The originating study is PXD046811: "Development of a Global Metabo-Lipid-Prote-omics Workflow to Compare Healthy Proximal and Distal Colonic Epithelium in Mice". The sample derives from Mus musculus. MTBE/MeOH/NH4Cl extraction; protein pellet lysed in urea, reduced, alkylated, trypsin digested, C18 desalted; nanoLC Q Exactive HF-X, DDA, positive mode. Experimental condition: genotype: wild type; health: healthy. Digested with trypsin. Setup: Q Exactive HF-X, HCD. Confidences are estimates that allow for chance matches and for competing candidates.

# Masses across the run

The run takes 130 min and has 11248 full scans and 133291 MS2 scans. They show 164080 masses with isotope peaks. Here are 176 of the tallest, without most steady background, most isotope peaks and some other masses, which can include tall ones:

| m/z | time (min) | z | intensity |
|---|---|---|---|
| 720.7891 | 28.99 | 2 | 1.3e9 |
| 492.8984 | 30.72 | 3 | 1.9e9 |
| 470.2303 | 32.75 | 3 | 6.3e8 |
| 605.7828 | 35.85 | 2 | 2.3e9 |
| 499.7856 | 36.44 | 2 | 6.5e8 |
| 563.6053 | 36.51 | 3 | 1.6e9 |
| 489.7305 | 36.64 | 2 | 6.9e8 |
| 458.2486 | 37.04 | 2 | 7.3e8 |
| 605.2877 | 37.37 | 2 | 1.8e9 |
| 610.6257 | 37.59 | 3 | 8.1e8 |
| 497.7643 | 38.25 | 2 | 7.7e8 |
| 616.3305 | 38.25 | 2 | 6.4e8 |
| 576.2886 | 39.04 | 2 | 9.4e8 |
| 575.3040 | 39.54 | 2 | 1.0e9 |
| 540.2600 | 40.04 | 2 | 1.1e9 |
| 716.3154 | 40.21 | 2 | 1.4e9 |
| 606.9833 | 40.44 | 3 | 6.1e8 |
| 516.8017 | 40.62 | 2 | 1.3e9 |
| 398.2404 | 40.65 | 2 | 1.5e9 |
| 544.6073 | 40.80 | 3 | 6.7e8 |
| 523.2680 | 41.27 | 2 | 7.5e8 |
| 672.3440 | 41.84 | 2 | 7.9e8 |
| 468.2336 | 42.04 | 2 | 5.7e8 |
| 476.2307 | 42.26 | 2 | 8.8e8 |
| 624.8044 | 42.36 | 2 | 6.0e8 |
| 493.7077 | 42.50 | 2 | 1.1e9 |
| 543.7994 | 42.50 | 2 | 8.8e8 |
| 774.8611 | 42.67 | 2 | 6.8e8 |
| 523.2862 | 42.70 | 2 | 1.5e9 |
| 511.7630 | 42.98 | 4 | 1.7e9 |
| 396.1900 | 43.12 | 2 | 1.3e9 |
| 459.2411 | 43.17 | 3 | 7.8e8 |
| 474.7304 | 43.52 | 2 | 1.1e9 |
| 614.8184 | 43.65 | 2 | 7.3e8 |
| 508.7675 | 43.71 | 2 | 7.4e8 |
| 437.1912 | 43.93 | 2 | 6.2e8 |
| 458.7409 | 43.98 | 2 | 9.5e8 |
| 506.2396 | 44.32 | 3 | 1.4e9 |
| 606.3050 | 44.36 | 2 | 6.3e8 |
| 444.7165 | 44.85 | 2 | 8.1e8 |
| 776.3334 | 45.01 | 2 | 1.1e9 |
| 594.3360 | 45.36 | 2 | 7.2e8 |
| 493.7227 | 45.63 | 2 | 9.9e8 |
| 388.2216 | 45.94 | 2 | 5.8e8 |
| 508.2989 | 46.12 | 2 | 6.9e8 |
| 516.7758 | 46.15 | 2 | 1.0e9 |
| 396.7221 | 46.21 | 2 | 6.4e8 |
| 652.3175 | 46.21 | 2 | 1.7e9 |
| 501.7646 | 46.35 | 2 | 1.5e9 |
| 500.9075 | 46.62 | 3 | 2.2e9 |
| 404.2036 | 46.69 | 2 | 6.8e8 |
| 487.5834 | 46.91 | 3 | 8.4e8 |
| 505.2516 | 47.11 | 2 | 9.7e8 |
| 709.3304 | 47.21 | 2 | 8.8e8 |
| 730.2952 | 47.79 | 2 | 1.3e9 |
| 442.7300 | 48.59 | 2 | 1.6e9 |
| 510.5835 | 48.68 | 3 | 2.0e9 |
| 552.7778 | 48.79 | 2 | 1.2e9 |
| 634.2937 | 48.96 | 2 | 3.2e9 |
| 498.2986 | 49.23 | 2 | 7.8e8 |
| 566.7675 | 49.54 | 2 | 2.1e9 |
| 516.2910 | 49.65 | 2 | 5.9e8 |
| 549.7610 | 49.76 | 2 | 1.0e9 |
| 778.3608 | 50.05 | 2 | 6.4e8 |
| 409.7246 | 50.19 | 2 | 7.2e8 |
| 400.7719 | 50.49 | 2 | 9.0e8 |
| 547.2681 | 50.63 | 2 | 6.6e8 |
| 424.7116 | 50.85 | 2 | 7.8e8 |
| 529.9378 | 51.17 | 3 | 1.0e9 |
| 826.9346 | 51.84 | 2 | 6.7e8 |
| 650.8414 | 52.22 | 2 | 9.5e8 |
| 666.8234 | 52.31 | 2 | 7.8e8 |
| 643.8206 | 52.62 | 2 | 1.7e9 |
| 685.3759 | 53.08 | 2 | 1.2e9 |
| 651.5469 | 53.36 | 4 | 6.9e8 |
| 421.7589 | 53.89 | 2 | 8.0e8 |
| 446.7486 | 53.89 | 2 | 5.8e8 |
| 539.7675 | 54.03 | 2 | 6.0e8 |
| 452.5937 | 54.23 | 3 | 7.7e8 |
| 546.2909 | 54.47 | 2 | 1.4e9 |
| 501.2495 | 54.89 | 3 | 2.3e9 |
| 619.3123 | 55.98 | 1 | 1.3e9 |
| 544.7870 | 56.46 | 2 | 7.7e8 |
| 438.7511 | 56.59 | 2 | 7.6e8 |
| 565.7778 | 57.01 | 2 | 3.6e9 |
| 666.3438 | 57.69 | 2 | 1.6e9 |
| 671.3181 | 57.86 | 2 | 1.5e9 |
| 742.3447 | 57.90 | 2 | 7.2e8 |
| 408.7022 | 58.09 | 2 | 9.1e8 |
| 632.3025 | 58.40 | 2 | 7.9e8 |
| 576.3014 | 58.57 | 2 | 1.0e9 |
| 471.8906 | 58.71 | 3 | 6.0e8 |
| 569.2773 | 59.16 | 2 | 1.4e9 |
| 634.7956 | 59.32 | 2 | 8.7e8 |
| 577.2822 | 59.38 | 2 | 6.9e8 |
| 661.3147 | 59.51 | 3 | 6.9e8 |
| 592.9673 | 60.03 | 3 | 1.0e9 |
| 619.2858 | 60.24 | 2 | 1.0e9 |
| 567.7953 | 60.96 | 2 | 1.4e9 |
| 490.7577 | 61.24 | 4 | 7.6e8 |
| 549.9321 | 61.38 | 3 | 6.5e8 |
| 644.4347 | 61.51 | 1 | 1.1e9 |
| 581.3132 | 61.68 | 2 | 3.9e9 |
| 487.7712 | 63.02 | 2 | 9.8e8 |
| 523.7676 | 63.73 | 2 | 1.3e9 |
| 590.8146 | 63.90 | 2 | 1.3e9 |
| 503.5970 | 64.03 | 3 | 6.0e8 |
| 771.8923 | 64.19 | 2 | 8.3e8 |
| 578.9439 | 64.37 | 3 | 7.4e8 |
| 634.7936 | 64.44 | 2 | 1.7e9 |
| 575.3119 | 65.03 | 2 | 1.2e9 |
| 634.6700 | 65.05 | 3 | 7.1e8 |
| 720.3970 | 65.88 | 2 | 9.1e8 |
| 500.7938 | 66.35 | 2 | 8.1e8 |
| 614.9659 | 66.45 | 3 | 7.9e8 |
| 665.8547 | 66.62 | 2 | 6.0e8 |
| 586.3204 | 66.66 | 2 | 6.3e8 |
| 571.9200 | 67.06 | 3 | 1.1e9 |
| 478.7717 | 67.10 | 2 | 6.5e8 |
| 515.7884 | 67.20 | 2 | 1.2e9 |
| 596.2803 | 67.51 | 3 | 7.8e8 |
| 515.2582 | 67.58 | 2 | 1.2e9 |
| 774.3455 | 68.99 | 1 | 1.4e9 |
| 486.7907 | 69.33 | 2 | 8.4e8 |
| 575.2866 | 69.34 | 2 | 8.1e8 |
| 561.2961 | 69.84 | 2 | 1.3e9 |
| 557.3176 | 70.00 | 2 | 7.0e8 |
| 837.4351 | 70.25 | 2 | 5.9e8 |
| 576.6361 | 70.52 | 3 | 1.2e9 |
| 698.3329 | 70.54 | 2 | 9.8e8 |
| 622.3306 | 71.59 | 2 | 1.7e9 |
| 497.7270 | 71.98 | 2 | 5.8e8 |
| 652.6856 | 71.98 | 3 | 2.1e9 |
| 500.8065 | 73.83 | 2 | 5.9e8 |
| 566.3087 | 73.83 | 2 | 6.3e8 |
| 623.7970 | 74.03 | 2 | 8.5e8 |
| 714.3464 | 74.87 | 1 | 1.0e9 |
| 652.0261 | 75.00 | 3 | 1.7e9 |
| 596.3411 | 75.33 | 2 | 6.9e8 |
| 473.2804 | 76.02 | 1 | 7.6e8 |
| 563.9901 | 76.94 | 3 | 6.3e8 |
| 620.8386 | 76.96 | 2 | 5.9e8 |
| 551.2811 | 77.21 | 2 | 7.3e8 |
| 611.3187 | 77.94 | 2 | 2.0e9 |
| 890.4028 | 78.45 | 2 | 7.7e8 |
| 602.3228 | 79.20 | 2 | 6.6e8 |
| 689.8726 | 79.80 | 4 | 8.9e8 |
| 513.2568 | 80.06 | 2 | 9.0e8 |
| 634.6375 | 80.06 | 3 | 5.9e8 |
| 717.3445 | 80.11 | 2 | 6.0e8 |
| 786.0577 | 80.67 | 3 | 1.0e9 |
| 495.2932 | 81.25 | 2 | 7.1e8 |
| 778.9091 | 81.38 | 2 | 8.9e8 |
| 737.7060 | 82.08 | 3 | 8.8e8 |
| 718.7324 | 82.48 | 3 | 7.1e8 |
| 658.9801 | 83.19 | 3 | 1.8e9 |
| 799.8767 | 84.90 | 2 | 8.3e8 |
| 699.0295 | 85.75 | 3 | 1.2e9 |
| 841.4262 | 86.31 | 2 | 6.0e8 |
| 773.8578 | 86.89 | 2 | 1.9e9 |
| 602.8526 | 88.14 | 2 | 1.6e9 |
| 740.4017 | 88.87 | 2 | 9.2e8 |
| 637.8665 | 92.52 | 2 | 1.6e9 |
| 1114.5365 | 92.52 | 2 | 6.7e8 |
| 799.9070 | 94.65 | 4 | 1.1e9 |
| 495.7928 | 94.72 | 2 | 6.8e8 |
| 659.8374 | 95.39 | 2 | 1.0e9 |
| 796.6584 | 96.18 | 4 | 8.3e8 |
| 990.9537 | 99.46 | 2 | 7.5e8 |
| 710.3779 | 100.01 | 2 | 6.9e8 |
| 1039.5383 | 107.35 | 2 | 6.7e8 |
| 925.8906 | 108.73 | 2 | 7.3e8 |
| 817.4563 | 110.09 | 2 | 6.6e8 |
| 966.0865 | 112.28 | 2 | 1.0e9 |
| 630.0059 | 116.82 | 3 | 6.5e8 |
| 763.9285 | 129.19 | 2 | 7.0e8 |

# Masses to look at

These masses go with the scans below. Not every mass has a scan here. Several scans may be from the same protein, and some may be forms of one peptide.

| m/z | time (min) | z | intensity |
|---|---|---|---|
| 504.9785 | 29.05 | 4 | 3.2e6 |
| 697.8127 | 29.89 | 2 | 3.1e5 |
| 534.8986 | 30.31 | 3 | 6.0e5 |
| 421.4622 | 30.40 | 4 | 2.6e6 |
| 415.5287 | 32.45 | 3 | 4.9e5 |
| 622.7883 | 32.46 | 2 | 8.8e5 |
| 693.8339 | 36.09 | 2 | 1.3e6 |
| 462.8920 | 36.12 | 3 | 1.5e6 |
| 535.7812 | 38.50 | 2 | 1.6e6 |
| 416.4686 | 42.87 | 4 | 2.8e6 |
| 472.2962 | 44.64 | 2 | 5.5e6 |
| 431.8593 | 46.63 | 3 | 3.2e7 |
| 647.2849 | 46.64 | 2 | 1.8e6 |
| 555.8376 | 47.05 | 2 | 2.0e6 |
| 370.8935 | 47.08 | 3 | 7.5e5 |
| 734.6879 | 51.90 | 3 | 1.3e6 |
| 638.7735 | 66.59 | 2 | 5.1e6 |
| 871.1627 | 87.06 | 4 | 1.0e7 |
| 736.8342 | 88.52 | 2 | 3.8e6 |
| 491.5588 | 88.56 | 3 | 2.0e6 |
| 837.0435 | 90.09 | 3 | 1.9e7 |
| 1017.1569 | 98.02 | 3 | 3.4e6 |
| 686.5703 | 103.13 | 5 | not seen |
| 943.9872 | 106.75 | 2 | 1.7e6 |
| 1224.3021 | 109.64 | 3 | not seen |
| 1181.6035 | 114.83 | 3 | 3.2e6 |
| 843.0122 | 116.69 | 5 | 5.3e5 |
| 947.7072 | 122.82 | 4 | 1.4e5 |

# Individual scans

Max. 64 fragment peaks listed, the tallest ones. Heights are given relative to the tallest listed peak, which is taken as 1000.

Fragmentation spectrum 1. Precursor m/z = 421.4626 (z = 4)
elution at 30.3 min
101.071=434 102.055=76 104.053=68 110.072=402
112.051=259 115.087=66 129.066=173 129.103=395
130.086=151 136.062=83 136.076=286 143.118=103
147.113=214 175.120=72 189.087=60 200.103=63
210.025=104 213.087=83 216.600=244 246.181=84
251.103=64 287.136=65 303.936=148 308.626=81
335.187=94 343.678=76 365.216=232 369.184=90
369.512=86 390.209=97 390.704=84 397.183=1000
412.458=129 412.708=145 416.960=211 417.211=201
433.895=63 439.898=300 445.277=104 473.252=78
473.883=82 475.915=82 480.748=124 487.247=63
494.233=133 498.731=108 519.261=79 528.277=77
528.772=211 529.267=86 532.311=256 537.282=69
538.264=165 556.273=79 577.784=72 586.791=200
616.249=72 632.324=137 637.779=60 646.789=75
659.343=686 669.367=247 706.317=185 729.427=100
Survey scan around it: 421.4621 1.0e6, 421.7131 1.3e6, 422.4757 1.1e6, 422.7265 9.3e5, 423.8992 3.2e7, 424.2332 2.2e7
Possible identities:
- QERPPDYQHSAQVK, 0.99
Protein: Extended synaptotagmin-2 (Esyt2, Q3TZZ7)
Peak labels: 147.113 -> y1 +K | 246.181 -> y2 +V | 445.277 -> y4 +AQ | 532.311 -> y5 +S | 669.367 -> y6 +H | 335.187 -> y6^2 | 480.748 -> y8^2 +YQ | 538.264 -> y9^2 +D | 586.791 -> y10^2 +P | 475.915 -> y12^3 +RP | 129.103 -> y1-18 | 130.086 -> y1-17 | 390.209 -> y7-18^2 | 390.704 -> y7-17^2 | 577.784 -> y10-18^2 | 397.183 -> b3-17 | 494.233 -> b4-17 | 706.317 -> b6-17 | 498.731 -> b8-18^2 | 646.789 -> b11-17^2 | 101.071 -> a1 | 416.960 -> p-18^4 | 417.211 -> p-17^4 | 200.103 -> int. AQ | 213.087 -> int. PD | 287.136 -> int. SAQ | 102.055 -> E immonium | 110.072 -> H immonium | 136.076 -> Y immonium

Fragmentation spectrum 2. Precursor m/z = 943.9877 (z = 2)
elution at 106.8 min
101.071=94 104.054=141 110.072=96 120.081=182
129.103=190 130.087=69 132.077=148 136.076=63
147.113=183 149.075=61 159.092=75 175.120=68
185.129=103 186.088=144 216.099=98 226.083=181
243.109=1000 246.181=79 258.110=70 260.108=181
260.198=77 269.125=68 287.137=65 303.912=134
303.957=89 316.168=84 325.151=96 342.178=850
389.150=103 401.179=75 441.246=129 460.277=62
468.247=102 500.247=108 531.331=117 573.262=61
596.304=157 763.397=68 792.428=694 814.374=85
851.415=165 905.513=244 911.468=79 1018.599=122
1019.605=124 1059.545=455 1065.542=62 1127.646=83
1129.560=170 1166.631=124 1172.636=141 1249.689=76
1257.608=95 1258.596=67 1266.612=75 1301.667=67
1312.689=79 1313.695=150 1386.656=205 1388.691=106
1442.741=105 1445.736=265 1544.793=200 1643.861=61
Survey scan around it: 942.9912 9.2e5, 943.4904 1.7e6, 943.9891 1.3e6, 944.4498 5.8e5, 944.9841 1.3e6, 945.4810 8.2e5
Possible identities:
- NQVVGSELPMNWWVVK selected as M+1, 0.99
Protein: KN motif and ankyrin repeat domains 1 (Kank1, E9Q238)
Peak labels: 147.113 -> y1 +K | 246.181 -> y2 +V | 531.331 -> y4 +WV | 1059.545 -> y8 | 1172.636 -> y9 +L | 1301.667 -> y10 +E | 1445.736 -> y12 +GS | 1544.793 -> y13 +V | 1643.861 -> y14 +V | 243.109 -> b2 +NQ | 342.178 -> b3 +V | 441.246 -> b4 +V | 129.103 -> y1-18 | 130.087 -> y1-17 | 226.083 -> b2-17 | 325.151 -> b3-17 | 814.374 -> int. PMNWWV | 101.071 -> Q immonium | 104.054 -> M immonium | 159.092 -> W immonium

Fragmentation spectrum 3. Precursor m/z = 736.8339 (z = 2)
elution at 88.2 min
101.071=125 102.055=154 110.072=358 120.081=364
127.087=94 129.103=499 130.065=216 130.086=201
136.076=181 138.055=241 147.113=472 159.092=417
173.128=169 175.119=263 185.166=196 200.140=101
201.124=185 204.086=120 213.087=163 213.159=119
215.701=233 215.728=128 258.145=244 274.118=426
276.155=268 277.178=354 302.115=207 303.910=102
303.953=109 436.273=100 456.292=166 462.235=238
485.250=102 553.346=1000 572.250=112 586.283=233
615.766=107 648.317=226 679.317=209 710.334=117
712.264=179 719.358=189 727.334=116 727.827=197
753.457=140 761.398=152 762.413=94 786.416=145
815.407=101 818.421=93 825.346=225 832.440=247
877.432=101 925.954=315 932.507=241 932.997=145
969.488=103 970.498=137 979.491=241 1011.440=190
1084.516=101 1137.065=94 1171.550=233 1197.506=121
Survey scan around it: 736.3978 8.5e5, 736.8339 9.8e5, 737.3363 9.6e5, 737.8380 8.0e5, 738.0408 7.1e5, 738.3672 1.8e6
Possible identities:
- DWSDHALWWEK, 0.99
Protein: Fermitin family homolog 2 (Fermt2, Q8CIB5)
Peak labels: 147.113 -> y1 +K | 276.155 -> y2 +E | 462.235 -> y3 +W | 648.317 -> y4 +W | 761.398 -> y5 +L | 832.440 -> y6 +A | 969.488 -> y7 +H | 485.250 -> y7^2 | 1084.516 -> y8 +D | 1171.550 -> y9 +S | 586.283 -> y9^2 | 679.317 -> y10^2 +W | 302.115 -> b2 +DW | 712.264 -> b6 | 825.346 -> b7 +L | 1011.440 -> b8 +W | 1197.506 -> b9 +W | 129.103 -> y1-18 | 130.086 -> y1-17 | 258.145 -> y2-18 | 815.407 -> y6-17 | 274.118 -> a2 | 727.827 -> p-18^2 | 102.055 -> E immonium | 110.072 -> H immonium | 159.092 -> W immonium
Likely also present: VTLEYRPVIDKTLNEADC(cam)ATVPPAIR (4+, m/z 736.15): 175.119 -> y1 | 201.124 -> b2 | 456.292 -> y4 | 553.346 -> y5 | 753.457 -> y7 | 762.413 -> b6

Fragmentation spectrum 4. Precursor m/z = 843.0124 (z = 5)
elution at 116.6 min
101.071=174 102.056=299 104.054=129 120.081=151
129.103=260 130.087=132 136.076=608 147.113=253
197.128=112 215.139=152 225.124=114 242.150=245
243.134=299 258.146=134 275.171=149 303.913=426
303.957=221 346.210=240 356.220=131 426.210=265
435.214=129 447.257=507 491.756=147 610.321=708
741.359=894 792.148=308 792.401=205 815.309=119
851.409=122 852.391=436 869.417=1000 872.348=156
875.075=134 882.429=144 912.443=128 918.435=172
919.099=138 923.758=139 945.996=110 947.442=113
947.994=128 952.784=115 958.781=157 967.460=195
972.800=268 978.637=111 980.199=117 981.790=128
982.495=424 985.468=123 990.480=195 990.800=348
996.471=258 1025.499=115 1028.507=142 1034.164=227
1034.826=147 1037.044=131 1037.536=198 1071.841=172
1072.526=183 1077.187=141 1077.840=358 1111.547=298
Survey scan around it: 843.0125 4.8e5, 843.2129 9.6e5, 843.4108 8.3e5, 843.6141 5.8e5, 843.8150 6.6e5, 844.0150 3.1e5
Possible identities:
- QLHQSC(cam)QTDDGEDDLKKGTQLLEIYALEIQMYTAQK, 0.90
Protein: COP9 signalosome complex subunit 2 (Cops2, P61202)
Peak labels: 147.113 -> y1 +K | 275.171 -> y2 +Q | 346.210 -> y3 +A | 447.257 -> y4 +T | 610.321 -> y5 +Y | 741.359 -> y6 +M | 869.417 -> y7 +Q | 435.214 -> y7^2 | 982.495 -> y8 +I | 491.756 -> y8^2 | 1111.547 -> y9 +E | 242.150 -> b2 +QL | 815.309 -> b14^2 | 918.435 -> b24^3 | 972.800 -> b25^3 +Y | 996.471 -> b26^3 +A | 1034.164 -> b27^3 +L | 1077.187 -> b28^3 +E | 129.103 -> y1-18 | 130.087 -> y1-17 | 258.146 -> y2-17 | 851.409 -> y7-18 | 852.391 -> y7-17 | 426.210 -> y7-18^2 | 225.124 -> b2-17 | 101.071 -> a1 | 215.139 -> int. LE-28 | 243.134 -> int. LE | 356.220 -> int. LLE | 102.056 -> E immonium | 104.054 -> M immonium | 136.076 -> Y immonium

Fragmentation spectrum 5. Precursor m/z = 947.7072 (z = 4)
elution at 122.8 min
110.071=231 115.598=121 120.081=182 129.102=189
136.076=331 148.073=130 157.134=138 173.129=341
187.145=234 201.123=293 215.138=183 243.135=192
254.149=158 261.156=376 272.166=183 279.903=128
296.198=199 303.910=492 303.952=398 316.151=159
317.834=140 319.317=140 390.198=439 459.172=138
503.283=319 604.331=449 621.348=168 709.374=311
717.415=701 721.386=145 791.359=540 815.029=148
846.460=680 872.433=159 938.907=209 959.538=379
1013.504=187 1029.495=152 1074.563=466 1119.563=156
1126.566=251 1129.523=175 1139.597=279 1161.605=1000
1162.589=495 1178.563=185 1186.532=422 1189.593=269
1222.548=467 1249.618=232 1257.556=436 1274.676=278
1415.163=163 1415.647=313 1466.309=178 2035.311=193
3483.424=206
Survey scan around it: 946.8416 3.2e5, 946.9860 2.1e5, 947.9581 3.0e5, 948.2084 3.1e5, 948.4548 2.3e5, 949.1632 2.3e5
Possible identities:
- LSIMTSENHLNN(deam)SDKEVDEVDAALSDLEITLEGGK, 0.35
- LSIMTSENHLN(deam)NSDKEVDEVDAALSDLEITLEGGK, 0.30
- LSIMTSEN(deam)HLNNSDKEVDEVDAALSDLEITLEGGK, 0.15
Protein: Fermitin family homolog 2 (Fermt2, Q8CIB5), if the peptide is right
Peak labels for the first candidate: 261.156 -> y3 +GGK | 390.198 -> y4 +E | 503.283 -> y5 +L | 604.331 -> y6 +T | 717.415 -> y7 +I | 846.460 -> y8 +E | 959.538 -> y9 +L | 1074.563 -> y10 +D | 1161.605 -> y11 +S | 1274.676 -> y12 +L | 201.123 -> b2 +LS | 1126.566 -> b10 | 1186.532 -> b21^2 | 791.359 -> b21^3 | 815.029 -> b22^3 +A | 1257.556 -> b23^2 +A | 1415.163 -> b26^2 +LSD | 129.102 -> y1-18 | 296.198 -> b3-18 | 173.129 -> a2 | 187.145 -> int. IT-28 | 215.138 -> int. IT | 243.135 -> int. LE | 316.151 -> int. LSD | 459.172 -> int. DEVD | 110.071 -> H immonium

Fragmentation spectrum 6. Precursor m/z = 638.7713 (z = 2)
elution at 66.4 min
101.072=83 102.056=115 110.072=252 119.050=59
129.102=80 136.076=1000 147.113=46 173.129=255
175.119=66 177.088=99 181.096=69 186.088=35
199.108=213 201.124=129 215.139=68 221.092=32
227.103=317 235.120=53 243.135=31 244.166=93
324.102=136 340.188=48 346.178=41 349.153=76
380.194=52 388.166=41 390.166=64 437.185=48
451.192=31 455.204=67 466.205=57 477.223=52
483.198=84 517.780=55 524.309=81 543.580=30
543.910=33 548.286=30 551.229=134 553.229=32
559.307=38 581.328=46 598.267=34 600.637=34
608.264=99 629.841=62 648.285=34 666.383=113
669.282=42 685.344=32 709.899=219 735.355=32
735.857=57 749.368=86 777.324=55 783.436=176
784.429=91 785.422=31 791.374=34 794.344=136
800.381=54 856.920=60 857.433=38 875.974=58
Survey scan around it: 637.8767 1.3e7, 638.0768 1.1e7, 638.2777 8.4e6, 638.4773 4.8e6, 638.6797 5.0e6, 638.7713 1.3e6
Possible identities:
- (pyro)-QYAHWMAAC(cam)R, 0.99
Protein: Fermitin family homolog 2 (Fermt2, Q8CIB5)
Peak labels: 175.119 -> y1 +R | 477.223 -> y4 +AAC(cam) | 608.264 -> y5 +M | 794.344 -> y6 +W | 466.205 -> y7^2 +H | 483.198 -> b4 | 669.282 -> b5 +W | 777.324 -> y6-17 | 455.204 -> a4 | 101.072 -> Q immonium | 110.072 -> H immonium | 136.076 -> Y immonium

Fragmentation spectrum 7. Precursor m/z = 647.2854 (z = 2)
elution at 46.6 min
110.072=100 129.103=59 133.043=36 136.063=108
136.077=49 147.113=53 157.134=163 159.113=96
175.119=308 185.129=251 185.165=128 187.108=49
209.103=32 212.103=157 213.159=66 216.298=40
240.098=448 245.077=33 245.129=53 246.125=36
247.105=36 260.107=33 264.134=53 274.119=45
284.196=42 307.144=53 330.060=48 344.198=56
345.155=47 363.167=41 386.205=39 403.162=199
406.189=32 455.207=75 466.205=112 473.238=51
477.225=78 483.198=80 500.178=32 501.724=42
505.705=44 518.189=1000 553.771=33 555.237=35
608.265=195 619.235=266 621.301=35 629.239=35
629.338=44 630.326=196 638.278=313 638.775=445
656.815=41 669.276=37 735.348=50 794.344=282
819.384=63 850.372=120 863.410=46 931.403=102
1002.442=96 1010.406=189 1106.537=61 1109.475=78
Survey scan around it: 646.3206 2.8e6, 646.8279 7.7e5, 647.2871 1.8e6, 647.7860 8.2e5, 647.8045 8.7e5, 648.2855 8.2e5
Relative to scan 6, this peptide measures about 17.03 Da heavier. The peaks in common include that scan's y1, y4, y5, y6 and y7^2.
Possible identities:
- QYAHWMAAC(cam)R, 0.99
Protein: Fermitin family homolog 2 (Fermt2, Q8CIB5)
Peak labels: 175.119 -> y1 +R | 406.189 -> y3 +AC(cam) | 477.225 -> y4 +A | 608.265 -> y5 +M | 794.344 -> y6 +W | 931.403 -> y7 +H | 466.205 -> y7^2 | 1002.442 -> y8 +A | 501.724 -> y8^2 | 363.167 -> b3 +QYA | 274.119 -> b2-18 | 345.155 -> b3-18 | 483.198 -> b4-17 | 669.276 -> b5-17 | 264.134 -> a2 | 638.278 -> p-18^2 | 638.775 -> p-17^2 | 110.072 -> H immonium | 133.043 -> C(cam) immonium | 136.077 -> Y immonium

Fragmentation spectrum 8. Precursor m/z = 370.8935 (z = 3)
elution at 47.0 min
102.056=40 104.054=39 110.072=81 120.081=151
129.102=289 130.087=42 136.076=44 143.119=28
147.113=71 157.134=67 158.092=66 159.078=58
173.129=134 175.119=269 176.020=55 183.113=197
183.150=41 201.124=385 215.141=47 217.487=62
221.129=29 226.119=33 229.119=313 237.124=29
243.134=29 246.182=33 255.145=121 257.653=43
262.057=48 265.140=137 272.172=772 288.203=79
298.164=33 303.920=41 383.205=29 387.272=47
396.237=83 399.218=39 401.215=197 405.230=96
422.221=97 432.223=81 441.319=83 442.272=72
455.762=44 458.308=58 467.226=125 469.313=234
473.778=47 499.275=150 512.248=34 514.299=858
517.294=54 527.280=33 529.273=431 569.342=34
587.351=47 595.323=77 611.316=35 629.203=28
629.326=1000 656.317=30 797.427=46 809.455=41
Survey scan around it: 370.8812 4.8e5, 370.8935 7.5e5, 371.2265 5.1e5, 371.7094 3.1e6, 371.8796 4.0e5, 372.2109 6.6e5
Possible identities:
- KAGLVIPQER, 0.90
Protein: Large ribosomal subunit protein mL45 (Mrpl45, Q9D0Q7)
Peak labels: 175.119 -> y1 +R | 432.223 -> y3 +QE | 529.273 -> y4 +P | 265.140 -> y4^2 | 469.313 -> b5 | 158.092 -> y1-17 | 512.248 -> y4-17 | 183.113 -> b2-17 | 120.081 -> b3-18^2 | 441.319 -> a5 | 102.056 -> E immonium
Likely also present: ARPAMEAVIR (3+, m/z 371.88): 288.203 -> y2 | 387.272 -> y3 | 396.237 -> b4 | 458.308 -> y4 | 527.280 -> b5 | 587.351 -> y5 | 656.317 -> b6

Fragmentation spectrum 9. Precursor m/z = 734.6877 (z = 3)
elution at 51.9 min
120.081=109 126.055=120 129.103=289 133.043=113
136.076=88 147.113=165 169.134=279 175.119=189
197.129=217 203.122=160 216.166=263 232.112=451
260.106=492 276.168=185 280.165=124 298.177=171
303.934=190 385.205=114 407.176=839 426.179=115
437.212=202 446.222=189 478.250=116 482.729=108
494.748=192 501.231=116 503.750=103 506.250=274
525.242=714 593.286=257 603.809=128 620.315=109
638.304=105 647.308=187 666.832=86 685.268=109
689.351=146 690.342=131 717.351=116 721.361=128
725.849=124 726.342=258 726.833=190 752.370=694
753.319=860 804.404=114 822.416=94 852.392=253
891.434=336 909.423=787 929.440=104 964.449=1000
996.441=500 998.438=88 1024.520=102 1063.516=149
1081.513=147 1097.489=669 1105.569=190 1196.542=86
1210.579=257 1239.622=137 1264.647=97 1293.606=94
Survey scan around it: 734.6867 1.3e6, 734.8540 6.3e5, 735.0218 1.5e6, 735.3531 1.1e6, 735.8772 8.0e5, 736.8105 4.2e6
Possible identities:
- NSSHVPVTSPVTSGVC(cam)STETR, 0.99
Protein: Keratin-associated protein (2310079G19Rik, Q9D6L6) (or a close relative)
Peak labels: 175.119 -> y1 +R | 276.168 -> y2 +T | 506.250 -> y4 +TE | 593.286 -> y5 +S | 753.319 -> y6 +C(cam) | 852.392 -> y7 +V | 909.423 -> y8 +G | 996.441 -> y9 +S | 1097.489 -> y10 +T | 1196.542 -> y11 +V | 1293.606 -> y12 +P | 647.308 -> y12^2 | 426.179 -> b4 | 525.242 -> b5 +V | 721.361 -> b7 +PV | 822.416 -> b8 +T | 503.750 -> b10^2 +SP | 1105.569 -> b11 +V | 603.809 -> b12^2 +T | 638.304 -> y12-18^2 | 804.404 -> b8-18 | 891.434 -> b9-18 | 446.222 -> b9-18^2 | 494.748 -> b10-18^2 | 666.832 -> b14-18^2 | 169.134 -> int. VP-28 | 197.129 -> int. VP | 232.112 -> int. VC(cam)-28 | 260.106 -> int. VC(cam) | 280.165 -> int. PVT-18 | 298.177 -> int. PVT | 133.043 -> C(cam) immonium

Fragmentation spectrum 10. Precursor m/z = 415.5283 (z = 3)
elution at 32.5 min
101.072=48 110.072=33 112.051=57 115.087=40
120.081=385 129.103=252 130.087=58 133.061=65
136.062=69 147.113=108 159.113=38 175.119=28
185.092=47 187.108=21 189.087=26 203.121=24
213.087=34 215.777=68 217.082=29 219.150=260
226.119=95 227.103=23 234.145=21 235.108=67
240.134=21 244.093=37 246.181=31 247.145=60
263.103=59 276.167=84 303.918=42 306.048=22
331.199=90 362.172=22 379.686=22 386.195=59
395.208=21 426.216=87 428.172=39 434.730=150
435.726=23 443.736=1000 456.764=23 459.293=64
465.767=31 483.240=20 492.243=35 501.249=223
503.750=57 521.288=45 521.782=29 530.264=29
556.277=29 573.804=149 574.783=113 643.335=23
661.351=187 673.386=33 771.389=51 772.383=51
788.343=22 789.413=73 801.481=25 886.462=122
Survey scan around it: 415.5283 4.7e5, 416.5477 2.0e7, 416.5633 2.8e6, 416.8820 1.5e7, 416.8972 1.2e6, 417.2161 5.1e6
Possible identities:
- DQMVGSHVDTR, 0.90
Protein: KN motif and ankyrin repeat domains 1 (Kank1, E9Q238)
Peak labels: 175.119 -> y1 +R | 276.167 -> y2 +T | 771.389 -> y7 | 386.195 -> y7^2 | 435.726 -> y8^2 +V | 501.249 -> y9^2 +M | 244.093 -> b2 +DQ | 492.243 -> y9-18^2 | 556.277 -> y10-18^2 | 101.072 -> Q immonium | 110.072 -> H immonium

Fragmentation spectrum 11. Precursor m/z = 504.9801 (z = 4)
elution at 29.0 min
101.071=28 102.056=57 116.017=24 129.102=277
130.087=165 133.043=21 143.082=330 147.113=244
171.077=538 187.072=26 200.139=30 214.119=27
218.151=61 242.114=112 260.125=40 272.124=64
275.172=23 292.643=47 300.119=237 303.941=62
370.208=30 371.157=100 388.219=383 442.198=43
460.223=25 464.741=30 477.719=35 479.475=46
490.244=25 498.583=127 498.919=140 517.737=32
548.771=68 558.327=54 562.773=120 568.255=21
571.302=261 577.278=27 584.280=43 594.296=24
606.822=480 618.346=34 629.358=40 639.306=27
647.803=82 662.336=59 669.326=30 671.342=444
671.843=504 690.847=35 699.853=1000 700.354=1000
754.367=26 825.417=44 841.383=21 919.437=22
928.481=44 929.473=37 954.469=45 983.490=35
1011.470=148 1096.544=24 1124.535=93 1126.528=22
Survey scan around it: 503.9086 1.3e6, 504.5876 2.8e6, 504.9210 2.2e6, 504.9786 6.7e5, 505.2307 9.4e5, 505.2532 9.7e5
Possible identities:
- QLHQSC(cam)QTDDGEDDLKK, 0.90
Protein: COP9 signalosome complex subunit 2 (Cops2, P61202)
Peak labels: 147.113 -> y1 +K | 618.346 -> y5 | 919.437 -> y8 +DGE | 460.223 -> y8^2 | 517.737 -> y9^2 +D | 568.255 -> y10^2 +T | 594.296 -> b5 | 129.102 -> y1-18 | 130.087 -> y1-17 | 490.244 -> b4-17 | 577.278 -> b5-17 | 101.071 -> a1 | 102.056 -> E immonium | 133.043 -> C(cam) immonium

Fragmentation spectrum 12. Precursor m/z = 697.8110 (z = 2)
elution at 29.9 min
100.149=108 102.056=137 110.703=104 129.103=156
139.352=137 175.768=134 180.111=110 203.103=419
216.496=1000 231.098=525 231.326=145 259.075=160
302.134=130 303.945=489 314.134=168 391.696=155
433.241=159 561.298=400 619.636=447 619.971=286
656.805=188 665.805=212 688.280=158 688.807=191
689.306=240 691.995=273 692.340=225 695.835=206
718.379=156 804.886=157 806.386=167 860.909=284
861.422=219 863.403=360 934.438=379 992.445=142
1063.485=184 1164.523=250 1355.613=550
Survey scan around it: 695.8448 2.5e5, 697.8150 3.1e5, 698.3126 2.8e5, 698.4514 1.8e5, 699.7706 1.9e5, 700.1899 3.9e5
Possible identities:
- TETEAGNMGAGASAK, 0.90
Protein: Inositol-tetrakisphosphate 1-kinase (Itpk1, Q8BYN3)
Peak labels: 433.241 -> y5 | 561.298 -> y7 +GA | 692.340 -> y8 +M | 806.386 -> y9 +N | 863.403 -> y10 +G | 934.438 -> y11 +A | 1063.485 -> y12 +E | 1164.523 -> y13 +T | 231.098 -> b2 +TE | 129.103 -> y1-18 | 314.134 -> b3-18 | 203.103 -> a2 | 688.807 -> p-18^2 | 689.306 -> p-17^2 | 302.134 -> int. TEA | 102.056 -> E immonium

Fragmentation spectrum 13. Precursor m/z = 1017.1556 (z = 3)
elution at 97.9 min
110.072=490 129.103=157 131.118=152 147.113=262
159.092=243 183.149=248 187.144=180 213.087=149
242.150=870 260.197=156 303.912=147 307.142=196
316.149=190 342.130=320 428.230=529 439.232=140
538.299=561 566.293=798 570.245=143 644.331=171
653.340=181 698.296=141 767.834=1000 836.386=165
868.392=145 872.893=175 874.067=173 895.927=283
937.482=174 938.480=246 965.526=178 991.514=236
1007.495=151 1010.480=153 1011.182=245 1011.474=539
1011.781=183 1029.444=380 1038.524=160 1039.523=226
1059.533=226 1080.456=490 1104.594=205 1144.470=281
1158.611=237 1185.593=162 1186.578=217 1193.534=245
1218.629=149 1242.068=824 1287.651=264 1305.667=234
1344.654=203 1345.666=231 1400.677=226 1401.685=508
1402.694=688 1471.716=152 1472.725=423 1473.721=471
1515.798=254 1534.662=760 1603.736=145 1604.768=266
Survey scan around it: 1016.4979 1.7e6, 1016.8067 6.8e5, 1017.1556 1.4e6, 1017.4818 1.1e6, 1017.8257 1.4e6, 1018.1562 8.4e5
Possible identities:
- TLQKLDEYLNSPLPDEIDENSMEDIK, 0.90
Protein: Chloride intracellular channel protein 4 (Clic4, Q9QYB1)
Peak labels: 147.113 -> y1 +K | 260.197 -> y2 +I | 836.386 -> y7 | 1080.456 -> y9 +DE | 1193.534 -> y10 +I | 1534.662 -> y13 +PDE | 767.834 -> y13^2 | 872.893 -> y15^2 +PL | 991.514 -> b8 | 1104.594 -> b9 +L | 1218.629 -> b10 +N | 1305.667 -> b11 +S | 653.340 -> b11^2 | 1515.798 -> b13 +PL | 129.103 -> y1-18 | 1287.651 -> b11-18 | 644.331 -> b11-18^2 | 187.144 -> a2 | 1011.474 -> p-17^3 | 342.130 -> int. PDE | 570.245 -> int. PDEID

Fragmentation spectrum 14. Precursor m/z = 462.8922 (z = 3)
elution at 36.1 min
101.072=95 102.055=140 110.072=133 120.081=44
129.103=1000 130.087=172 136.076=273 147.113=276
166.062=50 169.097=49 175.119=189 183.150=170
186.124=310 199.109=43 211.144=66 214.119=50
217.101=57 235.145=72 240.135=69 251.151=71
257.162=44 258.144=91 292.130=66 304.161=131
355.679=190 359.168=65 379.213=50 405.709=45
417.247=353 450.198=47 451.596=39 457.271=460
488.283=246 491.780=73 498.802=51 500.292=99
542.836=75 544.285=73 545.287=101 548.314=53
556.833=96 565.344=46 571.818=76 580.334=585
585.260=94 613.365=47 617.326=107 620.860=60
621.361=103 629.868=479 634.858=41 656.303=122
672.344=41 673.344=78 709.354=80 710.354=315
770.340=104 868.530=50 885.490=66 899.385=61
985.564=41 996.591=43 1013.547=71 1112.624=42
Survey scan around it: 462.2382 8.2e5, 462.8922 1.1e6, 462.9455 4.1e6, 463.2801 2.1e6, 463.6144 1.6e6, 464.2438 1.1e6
Possible identities:
- N(deam)SRPEANEALER, 0.90
Protein: Chloride intracellular channel protein 4 (Clic4, Q9QYB1)
Peak labels: 175.119 -> y1 +R | 304.161 -> y2 +E | 417.247 -> y3 +L | 488.283 -> y4 +A | 617.326 -> y5 +E | 359.168 -> b3 +N(deam)SR | 585.260 -> b5 +PE | 656.303 -> b6 +A | 770.340 -> b7 +N | 899.385 -> b8 +E | 450.198 -> b8^2 | 102.055 -> E immonium

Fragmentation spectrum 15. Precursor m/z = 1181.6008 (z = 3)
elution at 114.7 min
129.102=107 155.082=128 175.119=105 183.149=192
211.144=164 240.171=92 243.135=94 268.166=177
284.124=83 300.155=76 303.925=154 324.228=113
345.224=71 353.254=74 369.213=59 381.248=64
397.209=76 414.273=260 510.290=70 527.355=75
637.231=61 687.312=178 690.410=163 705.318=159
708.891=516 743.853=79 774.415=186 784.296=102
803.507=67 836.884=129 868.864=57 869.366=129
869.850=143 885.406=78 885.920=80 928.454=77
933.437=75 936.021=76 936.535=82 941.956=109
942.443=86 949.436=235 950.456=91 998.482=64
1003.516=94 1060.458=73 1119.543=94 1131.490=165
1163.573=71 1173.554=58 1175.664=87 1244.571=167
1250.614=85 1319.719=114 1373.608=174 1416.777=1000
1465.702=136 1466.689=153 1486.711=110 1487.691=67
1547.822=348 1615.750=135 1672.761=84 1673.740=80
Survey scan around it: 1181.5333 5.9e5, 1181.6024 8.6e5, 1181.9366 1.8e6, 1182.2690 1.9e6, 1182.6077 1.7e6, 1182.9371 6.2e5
Possible identities:
- KLDDQSEDEALELEGPLIMPGSGTDVLYIGPLK, 0.99
Protein: a variant or close relative of Fermitin family homolog 2 (Fermt2, Q8CIB5)
Peak labels: 414.273 -> y4 | 527.355 -> y5 +I | 690.410 -> y6 +Y | 803.507 -> y7 +L | 1175.664 -> y11 | 1319.719 -> y13 +GS | 1416.777 -> y14 +P | 708.891 -> y14^2 | 1547.822 -> y15 +M | 774.415 -> y15^2 | 936.021 -> y18^2 +PLI | 1060.458 -> b9 | 1131.490 -> b10 +A | 1244.571 -> b11 +L | 1373.608 -> b12 +E | 687.312 -> b12^2 | 1486.711 -> b13 +L | 743.853 -> b13^2 | 1615.750 -> b14 +E | 1672.761 -> b15 +G | 836.884 -> b15^2 | 885.406 -> b16^2 +P | 941.956 -> b17^2 +L | 998.482 -> b18^2 +I | 129.102 -> y1-18 | 933.437 -> b17-17^2 | 155.082 -> int. GP | 183.149 -> int. PL-28 | 211.144 -> int. PL | 243.135 -> int. LE | 268.166 -> int. GPL | 284.124 -> int. EGP | 300.155 -> int. LEG | 324.228 -> int. PLI | 381.248 -> int. GPLI | 397.209 -> int. LEGP

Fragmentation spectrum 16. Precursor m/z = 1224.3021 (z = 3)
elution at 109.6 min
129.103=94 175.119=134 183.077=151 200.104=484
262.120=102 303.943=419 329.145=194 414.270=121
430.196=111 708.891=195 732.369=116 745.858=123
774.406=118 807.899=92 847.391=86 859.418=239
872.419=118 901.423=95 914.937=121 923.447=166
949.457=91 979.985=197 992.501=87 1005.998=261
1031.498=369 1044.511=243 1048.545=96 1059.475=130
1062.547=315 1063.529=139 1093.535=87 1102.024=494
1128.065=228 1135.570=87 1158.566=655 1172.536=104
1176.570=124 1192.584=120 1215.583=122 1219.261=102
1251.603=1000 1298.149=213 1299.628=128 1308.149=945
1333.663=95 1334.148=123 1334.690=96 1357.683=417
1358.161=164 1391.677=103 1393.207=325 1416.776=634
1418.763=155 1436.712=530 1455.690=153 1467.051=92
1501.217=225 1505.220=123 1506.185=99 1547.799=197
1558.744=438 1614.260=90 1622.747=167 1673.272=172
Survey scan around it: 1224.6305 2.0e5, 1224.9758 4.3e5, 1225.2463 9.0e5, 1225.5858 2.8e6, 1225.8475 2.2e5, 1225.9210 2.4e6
Compared with scan 15, this peptide measures about 128.10 Da heavier. Shared peaks include that scan's y4, y14, y14^2, y15 and y15^2. Shifted by that mass, divided by the ion's charge: that scan's b13^2 to 807.899 (b14^2 here), b16^2 to 949.457 (b17^2 here), b17^2 to 1005.998 (b18^2 here), b18^2 to 1062.547 (b19^2 here).
Possible identities:
- KKLDDQSEDEALELEGPLIMPGSGTDVLYIGPLK, 0.90
Protein: a variant or close relative of Fermitin family homolog 2 (Fermt2, Q8CIB5)
Peak labels: 414.270 -> y4 | 1416.776 -> y14 | 708.891 -> y14^2 | 1547.799 -> y15 +M | 774.406 -> y15^2 | 129.103 -> b2^2 +KK | 807.899 -> b14^2 | 872.419 -> b15^2 +E | 949.457 -> b17^2 +GP | 1005.998 -> b18^2 +L | 1062.547 -> b19^2 +I | 1128.065 -> b20^2 +M

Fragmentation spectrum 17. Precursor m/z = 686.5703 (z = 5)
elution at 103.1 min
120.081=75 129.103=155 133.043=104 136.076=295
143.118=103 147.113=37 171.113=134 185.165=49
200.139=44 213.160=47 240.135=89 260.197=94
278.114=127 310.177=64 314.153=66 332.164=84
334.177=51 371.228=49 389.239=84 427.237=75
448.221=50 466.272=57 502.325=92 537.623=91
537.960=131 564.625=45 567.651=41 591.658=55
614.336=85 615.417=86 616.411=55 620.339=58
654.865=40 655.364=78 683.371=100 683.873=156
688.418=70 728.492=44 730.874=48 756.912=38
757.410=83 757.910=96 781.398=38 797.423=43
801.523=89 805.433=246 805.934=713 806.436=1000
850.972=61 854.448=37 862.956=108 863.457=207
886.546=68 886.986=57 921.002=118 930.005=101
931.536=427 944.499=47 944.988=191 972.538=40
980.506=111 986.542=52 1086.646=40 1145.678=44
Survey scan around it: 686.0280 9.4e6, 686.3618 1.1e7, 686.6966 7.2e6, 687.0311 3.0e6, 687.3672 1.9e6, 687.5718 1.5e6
Possible identities: unassigned

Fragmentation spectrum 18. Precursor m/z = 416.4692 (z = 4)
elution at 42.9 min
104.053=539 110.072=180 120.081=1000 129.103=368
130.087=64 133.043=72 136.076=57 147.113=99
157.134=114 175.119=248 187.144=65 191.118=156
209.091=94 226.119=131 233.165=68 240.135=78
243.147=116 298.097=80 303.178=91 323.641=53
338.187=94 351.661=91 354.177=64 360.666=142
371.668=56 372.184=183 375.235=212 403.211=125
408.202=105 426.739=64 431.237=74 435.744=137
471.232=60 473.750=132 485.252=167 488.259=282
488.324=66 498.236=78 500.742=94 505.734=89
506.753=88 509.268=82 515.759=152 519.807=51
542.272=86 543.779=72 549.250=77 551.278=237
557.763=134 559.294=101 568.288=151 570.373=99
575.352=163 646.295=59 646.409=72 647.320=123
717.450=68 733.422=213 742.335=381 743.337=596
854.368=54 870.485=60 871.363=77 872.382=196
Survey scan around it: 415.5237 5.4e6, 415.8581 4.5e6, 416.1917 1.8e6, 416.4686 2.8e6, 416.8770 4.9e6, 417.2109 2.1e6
Possible identities:
- HALHC(cam)TILASAGQQR, 0.99
Protein: COP9 signalosome complex subunit 4 (Cops4, O88544)
Peak labels: 175.119 -> y1 +R | 303.178 -> y2 +Q | 431.237 -> y3 +Q | 488.259 -> y4 +G | 559.294 -> y5 +A | 360.666 -> b6^2 | 473.750 -> b8^2 +IL | 509.268 -> b9^2 +A | 471.232 -> y4-17 | 542.272 -> y5-17 | 351.661 -> b6-18^2 | 408.202 -> b7-18^2 | 543.779 -> b10-18^2 | 110.072 -> H immonium | 133.043 -> C(cam) immonium
Likely also present: FAC(cam)HSASLTVR (3+, m/z 416.88): 375.235 -> y3 | 575.352 -> y5 | 733.422 -> y7 | 870.485 -> y8

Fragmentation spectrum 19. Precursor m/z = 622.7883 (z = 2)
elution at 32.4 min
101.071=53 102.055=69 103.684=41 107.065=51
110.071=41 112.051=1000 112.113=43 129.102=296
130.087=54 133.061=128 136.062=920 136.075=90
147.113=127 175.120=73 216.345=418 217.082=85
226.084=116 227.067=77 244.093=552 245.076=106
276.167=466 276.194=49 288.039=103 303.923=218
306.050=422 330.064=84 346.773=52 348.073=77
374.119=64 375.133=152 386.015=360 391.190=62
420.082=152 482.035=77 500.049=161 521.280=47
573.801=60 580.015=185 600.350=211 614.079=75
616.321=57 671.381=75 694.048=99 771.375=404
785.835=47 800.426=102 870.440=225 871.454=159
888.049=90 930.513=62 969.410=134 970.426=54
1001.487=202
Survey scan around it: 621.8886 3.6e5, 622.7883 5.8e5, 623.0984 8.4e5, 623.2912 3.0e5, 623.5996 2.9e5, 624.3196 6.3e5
The same neutral mass as scan 10, in a different charge state and at about the same time. The peaks in common include scan 10's b2, y1, y2 and y7.
Possible identities:
- DQMVGSHVDTR, 0.99
Protein: KN motif and ankyrin repeat domains 1 (Kank1, E9Q238)
Peak labels: 175.120 -> y1 +R | 276.167 -> y2 +T | 391.190 -> y3 +D | 771.375 -> y7 | 870.440 -> y8 +V | 1001.487 -> y9 +M | 244.093 -> b2 +DQ | 375.133 -> b3 +M | 969.410 -> b9 | 226.084 -> b2-18 | 227.067 -> b2-17 | 101.071 -> Q immonium | 110.071 -> H immonium

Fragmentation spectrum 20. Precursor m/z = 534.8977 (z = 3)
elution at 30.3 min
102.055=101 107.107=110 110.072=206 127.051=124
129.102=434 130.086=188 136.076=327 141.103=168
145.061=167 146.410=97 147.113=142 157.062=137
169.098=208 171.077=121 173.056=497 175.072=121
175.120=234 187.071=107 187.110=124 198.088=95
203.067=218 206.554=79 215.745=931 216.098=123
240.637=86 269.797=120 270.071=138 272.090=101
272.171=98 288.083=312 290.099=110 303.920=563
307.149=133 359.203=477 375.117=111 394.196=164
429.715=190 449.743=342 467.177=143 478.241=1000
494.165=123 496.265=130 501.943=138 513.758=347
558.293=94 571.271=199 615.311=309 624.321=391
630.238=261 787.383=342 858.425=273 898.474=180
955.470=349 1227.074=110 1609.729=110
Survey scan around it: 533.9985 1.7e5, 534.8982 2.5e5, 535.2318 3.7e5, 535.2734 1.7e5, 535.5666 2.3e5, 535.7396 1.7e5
Possible identities:
- N(deam)GDSSDAPAYGAHPSR, 0.98
Protein: Torsin-1A-interacting protein 1 (Tor1aip1, Q921T2)
Peak labels: 175.120 -> y1 +R | 359.203 -> y3 +PS | 496.265 -> y4 +H | 624.321 -> y6 +GA | 787.383 -> y7 +Y | 394.196 -> y7^2 | 858.425 -> y8 +A | 429.715 -> y8^2 | 955.470 -> y9 +P | 478.241 -> y9^2 | 513.758 -> y10^2 +A | 571.271 -> y11^2 +D | 173.056 -> b2 +N(deam)G | 288.083 -> b3 +D | 375.117 -> b4 +S | 270.071 -> b3-18 | 145.061 -> a2 | 141.103 -> int. AP-28 | 157.062 -> int. SS-18 | 169.098 -> int. AP | 175.072 -> int. SS | 187.071 -> int. DA | 203.067 -> int. DS | 272.090 -> int. DSS-18 | 290.099 -> int. DSS | 110.072 -> H immonium | 136.076 -> Y immonium

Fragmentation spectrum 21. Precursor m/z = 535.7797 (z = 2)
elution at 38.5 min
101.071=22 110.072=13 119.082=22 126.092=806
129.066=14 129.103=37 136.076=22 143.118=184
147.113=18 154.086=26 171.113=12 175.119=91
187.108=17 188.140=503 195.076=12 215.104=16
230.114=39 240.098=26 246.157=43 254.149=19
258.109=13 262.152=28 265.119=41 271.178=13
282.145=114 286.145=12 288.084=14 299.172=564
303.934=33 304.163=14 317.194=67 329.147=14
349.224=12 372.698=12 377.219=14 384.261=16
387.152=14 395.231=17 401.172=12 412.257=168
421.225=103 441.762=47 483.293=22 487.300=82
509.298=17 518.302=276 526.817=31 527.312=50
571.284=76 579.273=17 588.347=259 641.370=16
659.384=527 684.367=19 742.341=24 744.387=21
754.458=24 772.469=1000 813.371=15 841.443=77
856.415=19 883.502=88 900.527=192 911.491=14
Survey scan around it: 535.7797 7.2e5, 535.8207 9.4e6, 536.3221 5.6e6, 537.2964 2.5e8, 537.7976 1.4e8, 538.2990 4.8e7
Possible identities:
- TQPPTIEER, 0.90
Protein: Peroxisomal biogenesis factor 39 (Pex39, Q9D727)
Peak labels: 175.119 -> y1 +R | 304.163 -> y2 +E | 744.387 -> y6 | 372.698 -> y6^2 | 841.443 -> y7 +P | 421.225 -> y7^2 | 230.114 -> b2 +TQ | 299.172 -> a3 | 101.071 -> Q immonium
Likely also present: VDGDLPPDSR (2+, m/z 535.76): 215.104 -> b2 | 262.152 -> y2 | 387.152 -> b4 | 571.284 -> y5 | 684.367 -> y6 | 856.415 -> y8

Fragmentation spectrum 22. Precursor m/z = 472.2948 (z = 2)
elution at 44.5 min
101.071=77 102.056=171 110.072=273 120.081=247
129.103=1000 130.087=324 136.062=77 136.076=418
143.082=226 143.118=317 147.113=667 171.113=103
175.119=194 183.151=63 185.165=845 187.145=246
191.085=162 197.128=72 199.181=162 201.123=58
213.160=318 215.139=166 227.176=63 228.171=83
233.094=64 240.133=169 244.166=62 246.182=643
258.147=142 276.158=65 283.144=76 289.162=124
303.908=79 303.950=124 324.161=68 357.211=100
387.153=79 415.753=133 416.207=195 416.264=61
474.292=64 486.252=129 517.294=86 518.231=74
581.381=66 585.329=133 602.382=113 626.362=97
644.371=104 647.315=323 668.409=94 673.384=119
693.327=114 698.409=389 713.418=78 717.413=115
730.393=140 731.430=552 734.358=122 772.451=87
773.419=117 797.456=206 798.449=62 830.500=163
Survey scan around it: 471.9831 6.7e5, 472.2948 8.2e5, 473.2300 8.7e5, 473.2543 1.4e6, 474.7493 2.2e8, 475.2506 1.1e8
Possible identities:
- LVEKLDVK, 0.99
Protein: Fermitin family homolog 2 (Fermt2, Q8CIB5)
Peak labels: 147.113 -> y1 +K | 246.182 -> y2 +V | 474.292 -> y4 +LD | 602.382 -> y5 +K | 731.430 -> y6 +E | 830.500 -> y7 +V | 415.753 -> y7^2 | 213.160 -> b2 +LV | 698.409 -> b6 | 129.103 -> y1-18 | 130.087 -> y1-17 | 228.171 -> y2-18 | 713.418 -> y6-18 | 357.211 -> y6-18^2 | 185.165 -> a2 | 102.056 -> E immonium

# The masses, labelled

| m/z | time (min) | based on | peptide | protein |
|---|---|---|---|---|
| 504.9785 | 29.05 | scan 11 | QLHQSC(cam)QTDDGEDDLKK | Cops2 |
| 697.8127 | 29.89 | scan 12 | TETEAGNMGAGASAK | Itpk1 |
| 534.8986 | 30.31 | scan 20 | N(deam)GDSSDAPAYGAHPSR | Tor1aip1 |
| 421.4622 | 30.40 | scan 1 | QERPPDYQHSAQVK | Esyt2 |
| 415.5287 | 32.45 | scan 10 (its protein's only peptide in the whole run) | DQMVGSHVDTR | Kank1 (rests on one peptide) |
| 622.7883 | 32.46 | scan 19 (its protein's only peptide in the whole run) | DQMVGSHVDTR | Kank1 (rests on one peptide) |
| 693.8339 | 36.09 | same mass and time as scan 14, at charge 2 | N(deam)SRPEANEALER | Clic4 |
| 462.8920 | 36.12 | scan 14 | N(deam)SRPEANEALER | Clic4 |
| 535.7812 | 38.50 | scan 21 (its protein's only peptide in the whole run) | TQPPTIEER | Pex39 (rests on one peptide) |
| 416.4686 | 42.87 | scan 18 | HALHC(cam)TILASAGQQR | Cops4 |
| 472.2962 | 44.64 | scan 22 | LVEKLDVK | Fermt2 |
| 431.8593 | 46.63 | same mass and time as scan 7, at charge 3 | QYAHWMAAC(cam)R | Fermt2 |
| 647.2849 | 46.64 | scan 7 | QYAHWMAAC(cam)R | Fermt2 |
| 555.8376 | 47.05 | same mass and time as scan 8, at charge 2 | KAGLVIPQER | Mrpl45 |
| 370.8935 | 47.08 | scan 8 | KAGLVIPQER | Mrpl45 |
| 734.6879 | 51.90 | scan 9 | NSSHVPVTSPVTSGVC(cam)STETR | Keratin-associated protein (Q9D6L6) (or a close relative) |
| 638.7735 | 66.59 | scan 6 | (pyro)-QYAHWMAAC(cam)R | Fermt2 |
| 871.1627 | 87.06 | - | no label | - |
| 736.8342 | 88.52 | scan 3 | DWSDHALWWEK | Fermt2 |
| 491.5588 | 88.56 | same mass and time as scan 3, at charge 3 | DWSDHALWWEK | Fermt2 |
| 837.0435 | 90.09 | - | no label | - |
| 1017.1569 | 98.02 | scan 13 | TLQKLDEYLNSPLPDEIDENSMEDIK | Clic4 |
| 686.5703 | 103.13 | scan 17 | no label | - |
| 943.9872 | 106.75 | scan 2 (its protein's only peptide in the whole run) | NQVVGSELPMNWWVVK selected as M+1 | Kank1 (rests on one peptide) |
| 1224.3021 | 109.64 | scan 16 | KKLDDQSEDEALELEGPLIMPGSGTDVLYIGPLK | a variant or close relative of Fermt2 |
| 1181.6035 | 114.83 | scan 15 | KLDDQSEDEALELEGPLIMPGSGTDVLYIGPLK | a variant or close relative of Fermt2 |
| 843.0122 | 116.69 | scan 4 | QLHQSC(cam)QTDDGEDDLKKGTQLLEIYALEIQMYTAQK | Cops2 |
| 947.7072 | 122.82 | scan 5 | LSIMTSENHLNN(deam)SDKEVDEVDAALSDLEITLEGGK (only a guess) | Fermt2, if the peptide is right |

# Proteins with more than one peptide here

- Scans 2, 10 and 19: 2 peptides of KN motif and ankyrin repeat domains 1 (Kank1, E9Q238). These scans cover residues 529-539 and 562-577 of its 1360 residues.
- Scans 3, 6, 7, 15, 16 and 22: 5 peptides of Fermitin family homolog 2 (Fermt2, Q8CIB5) or of its close relatives. Scan 5 may belong here too.
- Scans 4 and 11: 2 peptides of COP9 signalosome complex subunit 2 (Cops2, P61202). These scans cover residues 174-209 of its 443 residues.
- Scans 13 and 14: 2 peptides of Chloride intracellular channel protein 4 (Clic4, Q9QYB1). These scans cover residues 131-142 and 147-172 of its 253 residues.